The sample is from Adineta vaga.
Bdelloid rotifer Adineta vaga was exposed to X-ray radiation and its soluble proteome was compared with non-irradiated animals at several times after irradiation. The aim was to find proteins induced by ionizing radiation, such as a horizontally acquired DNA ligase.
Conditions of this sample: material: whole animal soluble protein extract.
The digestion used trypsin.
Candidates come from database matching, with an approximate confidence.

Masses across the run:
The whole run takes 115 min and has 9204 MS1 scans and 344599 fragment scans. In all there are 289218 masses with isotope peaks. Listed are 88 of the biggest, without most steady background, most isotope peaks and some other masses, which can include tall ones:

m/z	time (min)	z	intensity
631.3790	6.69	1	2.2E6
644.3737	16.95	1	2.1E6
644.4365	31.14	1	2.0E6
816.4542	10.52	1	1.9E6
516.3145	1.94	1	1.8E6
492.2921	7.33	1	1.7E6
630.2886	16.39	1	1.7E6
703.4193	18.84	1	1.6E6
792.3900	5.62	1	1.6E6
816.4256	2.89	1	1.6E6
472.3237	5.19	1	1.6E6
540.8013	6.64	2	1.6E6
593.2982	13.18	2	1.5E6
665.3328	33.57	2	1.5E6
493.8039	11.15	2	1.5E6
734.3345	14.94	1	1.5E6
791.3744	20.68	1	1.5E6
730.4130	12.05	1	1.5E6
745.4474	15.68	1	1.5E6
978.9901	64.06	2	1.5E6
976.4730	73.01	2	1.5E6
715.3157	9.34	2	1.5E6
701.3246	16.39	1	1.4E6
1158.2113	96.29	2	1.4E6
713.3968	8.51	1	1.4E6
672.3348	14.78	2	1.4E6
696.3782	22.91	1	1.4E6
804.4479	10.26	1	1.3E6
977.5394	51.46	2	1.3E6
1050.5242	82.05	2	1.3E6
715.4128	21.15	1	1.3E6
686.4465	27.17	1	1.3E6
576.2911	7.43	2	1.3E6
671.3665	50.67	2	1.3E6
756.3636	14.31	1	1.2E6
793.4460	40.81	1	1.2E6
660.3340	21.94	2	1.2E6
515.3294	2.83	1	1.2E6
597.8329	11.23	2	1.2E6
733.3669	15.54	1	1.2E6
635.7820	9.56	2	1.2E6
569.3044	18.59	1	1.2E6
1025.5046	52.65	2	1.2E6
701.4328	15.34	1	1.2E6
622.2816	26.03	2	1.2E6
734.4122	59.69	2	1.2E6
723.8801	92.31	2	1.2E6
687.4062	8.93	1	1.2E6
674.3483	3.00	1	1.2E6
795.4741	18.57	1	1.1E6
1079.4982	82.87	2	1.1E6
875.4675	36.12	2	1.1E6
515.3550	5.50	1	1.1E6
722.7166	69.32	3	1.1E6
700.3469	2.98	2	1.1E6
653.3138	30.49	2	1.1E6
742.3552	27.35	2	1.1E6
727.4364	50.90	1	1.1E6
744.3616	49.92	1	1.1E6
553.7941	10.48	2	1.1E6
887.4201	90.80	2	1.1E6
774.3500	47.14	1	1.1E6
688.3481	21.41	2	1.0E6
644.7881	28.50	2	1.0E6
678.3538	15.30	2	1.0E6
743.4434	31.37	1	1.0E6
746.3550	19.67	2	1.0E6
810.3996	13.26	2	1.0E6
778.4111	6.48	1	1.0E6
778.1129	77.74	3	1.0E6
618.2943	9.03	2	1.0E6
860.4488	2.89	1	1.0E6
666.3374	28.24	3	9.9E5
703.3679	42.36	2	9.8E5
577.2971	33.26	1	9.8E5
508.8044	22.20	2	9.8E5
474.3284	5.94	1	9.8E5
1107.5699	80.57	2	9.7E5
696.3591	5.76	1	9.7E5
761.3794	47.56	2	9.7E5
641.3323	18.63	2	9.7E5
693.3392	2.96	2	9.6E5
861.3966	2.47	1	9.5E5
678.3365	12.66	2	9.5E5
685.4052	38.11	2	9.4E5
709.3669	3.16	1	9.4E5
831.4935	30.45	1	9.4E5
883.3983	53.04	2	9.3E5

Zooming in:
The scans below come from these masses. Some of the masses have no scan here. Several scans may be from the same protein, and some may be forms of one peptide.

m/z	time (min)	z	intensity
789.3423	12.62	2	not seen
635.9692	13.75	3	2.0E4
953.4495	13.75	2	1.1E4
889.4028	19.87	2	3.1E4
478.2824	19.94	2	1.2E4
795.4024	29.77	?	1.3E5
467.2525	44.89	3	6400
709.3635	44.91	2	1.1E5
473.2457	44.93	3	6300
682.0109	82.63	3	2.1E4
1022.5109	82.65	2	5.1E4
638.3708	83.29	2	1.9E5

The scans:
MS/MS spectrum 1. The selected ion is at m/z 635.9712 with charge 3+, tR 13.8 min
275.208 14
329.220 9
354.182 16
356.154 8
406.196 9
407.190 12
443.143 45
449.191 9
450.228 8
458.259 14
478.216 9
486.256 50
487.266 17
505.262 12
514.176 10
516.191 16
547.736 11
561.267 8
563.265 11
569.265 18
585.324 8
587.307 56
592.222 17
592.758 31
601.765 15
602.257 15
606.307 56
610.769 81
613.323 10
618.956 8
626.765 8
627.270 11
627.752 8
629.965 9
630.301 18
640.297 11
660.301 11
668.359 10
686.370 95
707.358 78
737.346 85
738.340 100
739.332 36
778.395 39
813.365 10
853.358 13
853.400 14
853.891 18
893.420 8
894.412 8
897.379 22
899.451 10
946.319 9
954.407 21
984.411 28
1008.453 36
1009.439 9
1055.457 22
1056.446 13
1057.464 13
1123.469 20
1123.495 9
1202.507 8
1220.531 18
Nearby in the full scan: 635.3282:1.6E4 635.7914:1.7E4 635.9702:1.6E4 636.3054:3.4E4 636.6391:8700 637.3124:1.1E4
Peak labels:
275.208  y(2)
505.262  y(4)
606.307  y(5)
707.358  y(6)
354.182  y(6)(2+)
778.395  y(7)
893.420  y(8)
1008.453  y(9)
1123.469  y(10)
1220.531  y(11)
610.769  y(11)(2+)
660.301  y(12)(2+)
853.400  y(15)(2+)
569.265  y(15)(3+)
329.220  b(3)
458.259  b(4)
587.307  b(5)
686.370  b(6)
1202.507  y(11)-H2O
601.765  y(11)-H2O(2+)
602.257  y(11)-NH3(2+)
894.412  y(16)-NH3(2+)
668.359  b(6)-H2O
629.965  precursor-H2O(3+)
630.301  precursor-NH3(3+)
443.143  PDDD internal
486.256  VKEE internal
514.176  PDDDA internal
First choice: TVKEEVPDDDATTDDKK
Certainty: 0.99
Protein: Histidine kinase/HSP90-like ATPase domain-containing protein (EDS130_LOCUS9389, A0A813Z1U4, Adineta ricciae)
Probable second peptide in the scan: NTTTDPYDTDK/2 at m/z 635.78, with y(4) 478.216, y(7) 853.358, y(8) 954.407, y(9) 1055.457

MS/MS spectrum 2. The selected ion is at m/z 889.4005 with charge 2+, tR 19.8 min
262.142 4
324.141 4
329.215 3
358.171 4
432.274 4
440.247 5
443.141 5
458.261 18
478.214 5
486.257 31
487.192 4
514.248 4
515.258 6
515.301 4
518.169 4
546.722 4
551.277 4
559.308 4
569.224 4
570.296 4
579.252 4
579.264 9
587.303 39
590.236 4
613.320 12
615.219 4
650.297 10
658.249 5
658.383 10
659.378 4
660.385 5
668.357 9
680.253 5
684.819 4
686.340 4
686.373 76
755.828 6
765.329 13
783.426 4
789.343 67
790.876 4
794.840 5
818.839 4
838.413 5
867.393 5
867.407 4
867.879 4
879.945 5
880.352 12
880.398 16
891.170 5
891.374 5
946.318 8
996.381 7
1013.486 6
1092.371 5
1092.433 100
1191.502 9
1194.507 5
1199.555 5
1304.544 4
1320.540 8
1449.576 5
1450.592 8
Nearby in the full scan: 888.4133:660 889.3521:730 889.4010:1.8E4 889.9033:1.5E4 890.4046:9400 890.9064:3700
Compared with scan 1, this peptide measures about 128.11 Da lighter. Shared peaks include that scan's b(3), b(4), b(5) and b(6). Moved by the same mass: scan 1's y(6) to 579.264 (y(5) here), y(7) to 650.297 (y(6) here), y(8) to 765.329 (y(7) here), y(9) to 880.352 (y(8) here), y(11) to 1092.433 (y(10) here).
Peak labels:
262.142  y(2)
478.214  y(4)
579.264  y(5)
650.297  y(6)
765.329  y(7)
880.352  y(8)
1092.433  y(10)
546.722  y(10)(2+)
1191.502  y(11)
1320.540  y(12)
1449.576  y(13)
789.343  y(14)(2+)
329.215  b(3)
458.261  b(4)
587.303  b(5)
686.373  b(6)
783.426  b(7)
1013.486  b(9)
1199.555  b(11)
440.247  b(4)-H2O
668.357  b(6)-H2O
559.308  a(5)
880.398  precursor-H2O(2+)
443.141  PDDD internal
486.257  VKEE internal
First choice: TVKEEVPDDDATTDDK
Certainty: 0.99
Protein: Histidine kinase/HSP90-like ATPase domain-containing protein (EDS130_LOCUS9389, A0A813Z1U4, Adineta ricciae)

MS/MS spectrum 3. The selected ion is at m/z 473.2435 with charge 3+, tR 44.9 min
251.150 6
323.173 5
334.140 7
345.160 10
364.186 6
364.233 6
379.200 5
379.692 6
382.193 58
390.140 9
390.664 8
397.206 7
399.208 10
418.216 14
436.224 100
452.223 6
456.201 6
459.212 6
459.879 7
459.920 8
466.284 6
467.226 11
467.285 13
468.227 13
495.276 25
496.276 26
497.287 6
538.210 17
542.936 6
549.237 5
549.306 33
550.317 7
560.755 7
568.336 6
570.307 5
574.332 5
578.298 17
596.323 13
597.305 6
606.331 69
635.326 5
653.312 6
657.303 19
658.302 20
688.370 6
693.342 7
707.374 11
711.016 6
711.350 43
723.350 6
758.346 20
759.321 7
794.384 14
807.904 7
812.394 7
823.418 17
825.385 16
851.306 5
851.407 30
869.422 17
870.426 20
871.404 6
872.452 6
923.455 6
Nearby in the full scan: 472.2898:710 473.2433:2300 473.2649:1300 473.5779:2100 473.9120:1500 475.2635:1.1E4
Peak labels:
379.200  y(3)
436.224  y(4)
549.306  y(5)
606.331  y(6)
707.374  y(7)
923.455  y(9)
382.193  b(3)
495.276  b(4)
596.323  b(5)
711.350  b(6)
812.394  b(7)
869.422  b(8)
418.216  y(4)-H2O
578.298  y(11)-H2O(2+)
635.326  y(12)-NH3(2+)
364.186  b(3)-H2O
693.342  b(6)-H2O
794.384  b(7)-H2O
851.407  b(8)-H2O
251.150  IH internal
364.233  IHI internal
467.226  HITD internal
First choice: MIHITDTGIGMTK
Certainty: 0.50
Not ruled out: MLHITDTGIGMTK 0.50
The sequence fits with Ile and with Leu.
Protein: Histidine kinase/HSP90-like ATPase domain-containing protein (EDS130_LOCUS9389, A0A813Z1U4, Adineta ricciae)

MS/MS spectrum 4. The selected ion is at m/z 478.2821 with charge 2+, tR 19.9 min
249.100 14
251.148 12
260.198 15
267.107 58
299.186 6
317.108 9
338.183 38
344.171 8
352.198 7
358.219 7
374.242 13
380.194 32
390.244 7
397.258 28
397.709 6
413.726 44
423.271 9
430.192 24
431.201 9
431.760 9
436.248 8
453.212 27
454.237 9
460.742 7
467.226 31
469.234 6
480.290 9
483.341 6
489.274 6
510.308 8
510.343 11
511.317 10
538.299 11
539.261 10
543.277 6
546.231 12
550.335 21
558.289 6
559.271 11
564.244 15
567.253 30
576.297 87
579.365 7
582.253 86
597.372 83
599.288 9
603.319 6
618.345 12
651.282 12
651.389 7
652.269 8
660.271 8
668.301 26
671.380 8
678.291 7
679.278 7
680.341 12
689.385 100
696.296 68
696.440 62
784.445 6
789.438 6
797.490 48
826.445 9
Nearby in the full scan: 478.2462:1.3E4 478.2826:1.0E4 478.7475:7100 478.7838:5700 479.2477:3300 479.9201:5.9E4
Peak labels:
260.198  y(2)
397.258  y(3)
510.343  y(4)
597.372  y(5)
299.186  y(5)(2+)
696.440  y(6)
797.490  y(7)
579.365  y(5)-H2O
390.244  y(7)-H2O(2+)
338.183  SLH internal
First choice: GTTVSLHLK
Certainty: 0.99
Protein: Histidine kinase/HSP90-like ATPase domain-containing protein (EDS130_LOCUS9389, A0A813Z1U4, Adineta ricciae)

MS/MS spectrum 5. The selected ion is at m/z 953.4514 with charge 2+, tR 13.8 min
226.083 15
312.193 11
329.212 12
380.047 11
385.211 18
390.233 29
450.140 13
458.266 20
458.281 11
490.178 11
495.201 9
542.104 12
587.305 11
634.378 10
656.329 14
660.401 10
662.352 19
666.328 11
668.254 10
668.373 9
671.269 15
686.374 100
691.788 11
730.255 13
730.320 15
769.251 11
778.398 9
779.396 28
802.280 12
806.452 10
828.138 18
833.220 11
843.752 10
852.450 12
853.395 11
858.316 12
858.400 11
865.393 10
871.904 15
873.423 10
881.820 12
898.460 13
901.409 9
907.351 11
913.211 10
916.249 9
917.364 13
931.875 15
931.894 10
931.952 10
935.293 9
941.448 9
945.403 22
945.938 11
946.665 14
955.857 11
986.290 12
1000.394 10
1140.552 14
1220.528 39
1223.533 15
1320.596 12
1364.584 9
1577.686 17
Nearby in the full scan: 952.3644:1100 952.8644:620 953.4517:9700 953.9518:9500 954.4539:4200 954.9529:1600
The same neutral mass as scan 1, in a different charge state and at about the same time. The peaks in common include that scan's b(4), b(5), b(6), y(7), y(11) and y(15)(2+).
Peak labels:
390.233  y(3)
778.398  y(7)
1220.528  y(11)
1577.686  y(14)
853.395  y(15)(2+)
458.266  b(4)
587.305  b(5)
686.374  b(6)
898.460  b(8)
312.193  b(3)-NH3
668.373  b(6)-H2O
First choice: TVKEEVPDDDATTDDKK
Certainty: 0.99
Protein: Histidine kinase/HSP90-like ATPase domain-containing protein (EDS130_LOCUS9389, A0A813Z1U4, Adineta ricciae)

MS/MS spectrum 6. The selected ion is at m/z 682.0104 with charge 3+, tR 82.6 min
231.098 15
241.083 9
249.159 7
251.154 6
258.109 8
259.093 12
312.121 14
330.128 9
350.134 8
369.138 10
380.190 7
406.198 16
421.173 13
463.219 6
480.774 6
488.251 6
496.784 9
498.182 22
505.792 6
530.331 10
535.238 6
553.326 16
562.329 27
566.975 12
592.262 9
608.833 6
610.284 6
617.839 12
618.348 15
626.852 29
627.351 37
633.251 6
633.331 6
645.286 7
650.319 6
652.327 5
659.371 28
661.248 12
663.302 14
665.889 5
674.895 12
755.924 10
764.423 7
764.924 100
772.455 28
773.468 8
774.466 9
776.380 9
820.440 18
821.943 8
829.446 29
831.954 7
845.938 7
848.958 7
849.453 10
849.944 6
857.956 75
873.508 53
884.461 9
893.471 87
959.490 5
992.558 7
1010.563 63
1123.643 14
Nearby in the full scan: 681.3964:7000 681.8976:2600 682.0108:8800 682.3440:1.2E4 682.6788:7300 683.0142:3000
Peak labels:
530.331  y(4)
659.371  y(5)
772.455  y(6)
873.508  y(7)
1010.563  y(8)
505.792  y(8)(2+)
1123.643  y(9)
562.329  y(9)(2+)
626.852  y(10)(2+)
764.924  y(12)(2+)
829.446  y(13)(2+)
857.956  y(14)(2+)
893.471  y(15)(2+)
259.093  b(2)
330.128  b(3)
992.558  y(8)-H2O
496.784  y(8)-H2O(2+)
553.326  y(9)-H2O(2+)
617.839  y(10)-H2O(2+)
755.924  y(12)-H2O(2+)
820.440  y(13)-H2O(2+)
848.958  y(14)-H2O(2+)
849.453  y(14)-NH3(2+)
884.461  y(15)-H2O(2+)
241.083  b(2)-H2O
312.121  b(3)-H2O
369.138  b(4)-H2O
498.182  b(5)-H2O
661.248  b(6)-H2O
231.098  a(2)
258.109  EAG internal
350.134  GEY internal
406.198  EYL internal
421.173  AGEY internal
463.219  GEYL internal
535.238  EYLE internal
627.351  y(10)(2+) iso1
First choice: EEAGEYLEIHTLEEIIR
Certainty: 0.99
Protein: Histidine kinase/HSP90-like ATPase domain-containing protein (EDS130_LOCUS9389, A0A813Z1U4, Adineta ricciae)

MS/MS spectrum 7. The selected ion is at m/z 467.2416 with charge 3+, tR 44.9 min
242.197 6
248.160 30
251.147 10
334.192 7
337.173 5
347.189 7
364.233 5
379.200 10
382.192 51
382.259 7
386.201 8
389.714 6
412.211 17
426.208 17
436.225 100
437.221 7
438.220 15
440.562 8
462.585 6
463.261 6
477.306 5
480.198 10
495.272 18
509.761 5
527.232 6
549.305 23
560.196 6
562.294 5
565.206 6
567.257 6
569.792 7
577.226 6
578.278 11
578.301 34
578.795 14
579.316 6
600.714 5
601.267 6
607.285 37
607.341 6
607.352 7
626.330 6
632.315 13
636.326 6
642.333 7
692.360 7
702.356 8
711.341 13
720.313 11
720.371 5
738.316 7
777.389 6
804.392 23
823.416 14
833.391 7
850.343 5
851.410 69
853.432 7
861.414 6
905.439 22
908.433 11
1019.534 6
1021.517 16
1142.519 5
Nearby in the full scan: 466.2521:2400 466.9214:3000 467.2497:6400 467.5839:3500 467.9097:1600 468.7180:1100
Peak labels:
248.160  y(2)
379.200  y(3)
436.225  y(4)
549.305  y(5)
804.392  y(8)
905.439  y(9)
509.761  y(10)(2+)
578.301  y(11)(2+)
382.192  b(3)
495.272  b(4)
711.341  b(6)
851.410  b(8)
426.208  b(8)(2+)
1021.517  b(10)
569.792  y(11)-NH3(2+)
626.330  y(12)-NH3(2+)
833.391  b(8)-H2O
823.416  a(8)
364.233  IHI internal
First choice: MIHITDT[Dehydrated]GIGMTK
Certainty: 0.40
Not ruled out: MLHITDT[Dehydrated]GIGMTK 0.40; something else 0.20
The sequence fits with Ile and with Leu.
Protein: Histidine kinase/HSP90-like ATPase domain-containing protein (EDS130_LOCUS9389, A0A813Z1U4, Adineta ricciae)

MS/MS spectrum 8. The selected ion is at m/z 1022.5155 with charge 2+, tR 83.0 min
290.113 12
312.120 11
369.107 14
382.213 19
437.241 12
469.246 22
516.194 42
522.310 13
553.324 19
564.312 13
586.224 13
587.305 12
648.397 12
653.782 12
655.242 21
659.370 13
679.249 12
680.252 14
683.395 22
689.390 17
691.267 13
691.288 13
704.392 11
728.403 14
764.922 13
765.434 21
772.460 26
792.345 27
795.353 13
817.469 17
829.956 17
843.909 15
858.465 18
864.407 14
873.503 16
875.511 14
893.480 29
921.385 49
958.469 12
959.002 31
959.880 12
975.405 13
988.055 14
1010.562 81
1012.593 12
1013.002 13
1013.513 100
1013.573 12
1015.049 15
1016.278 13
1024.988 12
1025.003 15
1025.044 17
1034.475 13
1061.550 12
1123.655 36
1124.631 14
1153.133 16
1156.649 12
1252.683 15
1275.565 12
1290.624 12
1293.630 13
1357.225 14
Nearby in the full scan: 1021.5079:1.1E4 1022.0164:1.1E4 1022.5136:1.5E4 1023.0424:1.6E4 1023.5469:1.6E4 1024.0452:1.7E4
The same neutral mass as scan 6, in a different charge state and at about the same time. Shared peaks include that scan's y(5), y(6), y(7), y(8), y(9), y(12)(2+) and y(15)(2+).
Peak labels:
659.370  y(5)
772.460  y(6)
873.503  y(7)
1010.562  y(8)
1123.655  y(9)
1252.683  y(10)
683.395  y(11)(2+)
764.922  y(12)(2+)
893.480  y(15)(2+)
516.194  b(5)
679.249  b(6)
792.345  b(7)
921.385  b(8)
1034.475  b(9)
553.324  y(9)-H2O(2+)
312.120  b(3)-H2O
1013.513  precursor-H2O(2+)
First choice: EEAGEYLEIHTLEEIIR
Certainty: 0.99
Protein: Histidine kinase/HSP90-like ATPase domain-containing protein (EDS130_LOCUS9389, A0A813Z1U4, Adineta ricciae)

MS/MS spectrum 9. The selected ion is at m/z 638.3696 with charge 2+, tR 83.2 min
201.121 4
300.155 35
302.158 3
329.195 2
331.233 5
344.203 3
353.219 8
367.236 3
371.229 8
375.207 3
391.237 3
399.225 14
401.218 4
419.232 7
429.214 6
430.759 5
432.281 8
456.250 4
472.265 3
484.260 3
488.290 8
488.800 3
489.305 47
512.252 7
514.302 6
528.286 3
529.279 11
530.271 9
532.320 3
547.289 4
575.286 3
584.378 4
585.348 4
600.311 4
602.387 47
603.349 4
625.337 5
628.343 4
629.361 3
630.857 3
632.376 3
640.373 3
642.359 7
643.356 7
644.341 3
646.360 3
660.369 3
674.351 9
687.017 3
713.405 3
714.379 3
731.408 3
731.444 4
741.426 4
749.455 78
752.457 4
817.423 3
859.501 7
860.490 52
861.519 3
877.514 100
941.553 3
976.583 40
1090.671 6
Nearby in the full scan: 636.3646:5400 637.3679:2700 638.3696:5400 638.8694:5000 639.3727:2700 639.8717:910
Peak labels:
331.233  y(3)
432.281  y(4)
489.305  y(5)
602.387  y(6)
749.455  y(7)
877.514  y(8)
976.583  y(9)
488.800  y(9)(2+)
300.155  b(3)
399.225  b(4)
674.351  b(6)
201.121  y(2)-NH3
584.378  y(6)-H2O
731.444  y(7)-H2O
859.501  y(8)-H2O
860.490  y(8)-NH3
371.229  a(4)
646.360  a(6)
629.361  precursor-H2O(2+)
419.232  FLGT internal
488.290  LVQF internal
First choice: ADLVQFLGTIAK
Certainty: 0.99
Protein: Histidine kinase/HSP90-like ATPase domain-containing protein (EDS130_LOCUS9389, A0A813Z1U4, Adineta ricciae)

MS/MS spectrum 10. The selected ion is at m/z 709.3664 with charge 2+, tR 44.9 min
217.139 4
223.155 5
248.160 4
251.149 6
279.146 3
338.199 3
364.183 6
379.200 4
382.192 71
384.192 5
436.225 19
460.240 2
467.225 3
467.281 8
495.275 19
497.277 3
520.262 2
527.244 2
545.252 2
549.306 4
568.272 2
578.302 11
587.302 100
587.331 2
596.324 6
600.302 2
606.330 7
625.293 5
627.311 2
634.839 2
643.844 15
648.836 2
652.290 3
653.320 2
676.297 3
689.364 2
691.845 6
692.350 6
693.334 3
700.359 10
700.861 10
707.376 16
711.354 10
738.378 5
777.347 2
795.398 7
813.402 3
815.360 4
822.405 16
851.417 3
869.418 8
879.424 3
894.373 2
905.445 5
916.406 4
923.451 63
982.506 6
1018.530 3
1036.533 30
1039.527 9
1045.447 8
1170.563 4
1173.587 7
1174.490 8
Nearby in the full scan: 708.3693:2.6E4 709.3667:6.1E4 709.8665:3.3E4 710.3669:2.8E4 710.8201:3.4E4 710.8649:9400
Peak labels:
248.160  y(2)
379.200  y(3)
436.225  y(4)
549.306  y(5)
606.330  y(6)
707.376  y(7)
822.405  y(8)
923.451  y(9)
1036.533  y(10)
1173.587  y(11)
587.302  y(11)(2+)
643.844  y(12)(2+)
382.192  b(3)
495.275  b(4)
596.324  b(5)
711.354  b(6)
869.418  b(8)
982.506  b(9)
1039.527  b(10)
520.262  b(10)(2+)
1170.563  b(11)
689.364  y(7)-H2O
905.445  y(9)-H2O
1018.530  y(10)-H2O
634.839  y(12)-H2O(2+)
364.183  b(3)-H2O
693.334  b(6)-H2O
851.417  b(8)-H2O
627.311  b(12)-H2O(2+)
217.139  a(2)
467.281  a(4)
700.359  precursor-H2O(2+)
223.155  IH-CO internal
251.149  IH internal
467.225  HITD internal
700.861  precursor-H2O(2+) iso1
First choice: MIHITDTGIGMTK
Certainty: 0.50
Not ruled out: MLHITDTGIGMTK 0.50
The sequence fits with Ile and with Leu.
Protein: Histidine kinase/HSP90-like ATPase domain-containing protein (EDS130_LOCUS9389, A0A813Z1U4, Adineta ricciae)

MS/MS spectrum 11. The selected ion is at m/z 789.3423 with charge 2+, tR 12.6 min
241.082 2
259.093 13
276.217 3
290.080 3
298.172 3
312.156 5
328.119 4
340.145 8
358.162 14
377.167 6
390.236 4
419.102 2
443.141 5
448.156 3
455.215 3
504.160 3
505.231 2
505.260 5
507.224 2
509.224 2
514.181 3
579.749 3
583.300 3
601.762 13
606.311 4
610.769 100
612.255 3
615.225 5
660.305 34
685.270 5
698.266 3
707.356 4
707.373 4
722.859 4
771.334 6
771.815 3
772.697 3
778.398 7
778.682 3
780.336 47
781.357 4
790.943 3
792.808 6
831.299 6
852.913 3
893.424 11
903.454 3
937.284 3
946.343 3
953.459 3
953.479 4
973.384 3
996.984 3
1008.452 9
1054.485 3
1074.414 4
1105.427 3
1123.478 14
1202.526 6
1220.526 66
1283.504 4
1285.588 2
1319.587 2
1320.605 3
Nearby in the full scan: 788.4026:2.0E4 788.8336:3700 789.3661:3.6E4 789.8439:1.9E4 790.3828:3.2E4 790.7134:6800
Compared with scan 5, the neutral mass is about 328.22 Da lighter. The peaks in common include scan 5's y(3), y(7) and y(11). Moved by the same mass: scan 5's b(5) to 259.093 (b(2) here), b(6) to 358.162 (b(3) here).
Peak labels:
390.236  y(3)
505.260  y(4)
606.311  y(5)
707.356  y(6)
778.398  y(7)
893.424  y(8)
1008.452  y(9)
1123.478  y(10)
1220.526  y(11)
610.769  y(11)(2+)
660.305  y(12)(2+)
259.093  b(2)
358.162  b(3)
455.215  b(4)
685.270  b(6)
1202.526  y(11)-H2O
601.762  y(11)-H2O(2+)
241.082  b(2)-H2O
780.336  precursor-H2O(2+)
312.156  VPD internal
443.141  PDDD internal
514.181  PDDDA internal
615.225  PDDDAT internal
First choice: EEVPDDDATTDDKK
Certainty: 0.99
Protein: Histidine kinase/HSP90-like ATPase domain-containing protein (EDS130_LOCUS9389, A0A813Z1U4, Adineta ricciae)

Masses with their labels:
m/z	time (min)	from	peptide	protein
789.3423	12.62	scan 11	EEVPDDDATTDDKK	Histidine kinase/HSP90-like ATPase domain-containing protein (A0A813Z1U4)
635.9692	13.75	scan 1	TVKEEVPDDDATTDDKK	Histidine kinase/HSP90-like ATPase domain-containing protein (A0A813Z1U4)
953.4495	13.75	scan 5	TVKEEVPDDDATTDDKK	Histidine kinase/HSP90-like ATPase domain-containing protein (A0A813Z1U4)
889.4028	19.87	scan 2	TVKEEVPDDDATTDDK	Histidine kinase/HSP90-like ATPase domain-containing protein (A0A813Z1U4)
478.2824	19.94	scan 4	GTTVSLHLK	Histidine kinase/HSP90-like ATPase domain-containing protein (A0A813Z1U4)
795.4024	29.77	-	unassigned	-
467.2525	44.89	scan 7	MIHITDT[Dehydrated]GIGMTK (I or L uncertain)	Histidine kinase/HSP90-like ATPase domain-containing protein (A0A813Z1U4)
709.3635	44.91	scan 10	MIHITDTGIGMTK (I or L uncertain)	Histidine kinase/HSP90-like ATPase domain-containing protein (A0A813Z1U4)
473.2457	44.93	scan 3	MIHITDTGIGMTK (I or L uncertain)	Histidine kinase/HSP90-like ATPase domain-containing protein (A0A813Z1U4)
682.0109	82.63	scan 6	EEAGEYLEIHTLEEIIR	Histidine kinase/HSP90-like ATPase domain-containing protein (A0A813Z1U4)
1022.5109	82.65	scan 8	EEAGEYLEIHTLEEIIR	Histidine kinase/HSP90-like ATPase domain-containing protein (A0A813Z1U4)
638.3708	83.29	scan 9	ADLVQFLGTIAK	Histidine kinase/HSP90-like ATPase domain-containing protein (A0A813Z1U4)

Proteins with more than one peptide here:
- Scans 1, 2, 3, 4, 5, 6, 7, 8, 9, 10 and 11: 7 peptides of Histidine kinase/HSP90-like ATPase domain-containing protein (EDS130_LOCUS9389, A0A813Z1U4, Adineta ricciae). These scans cover residues 152-176, 255-280 and 297-313 of its 804 residues.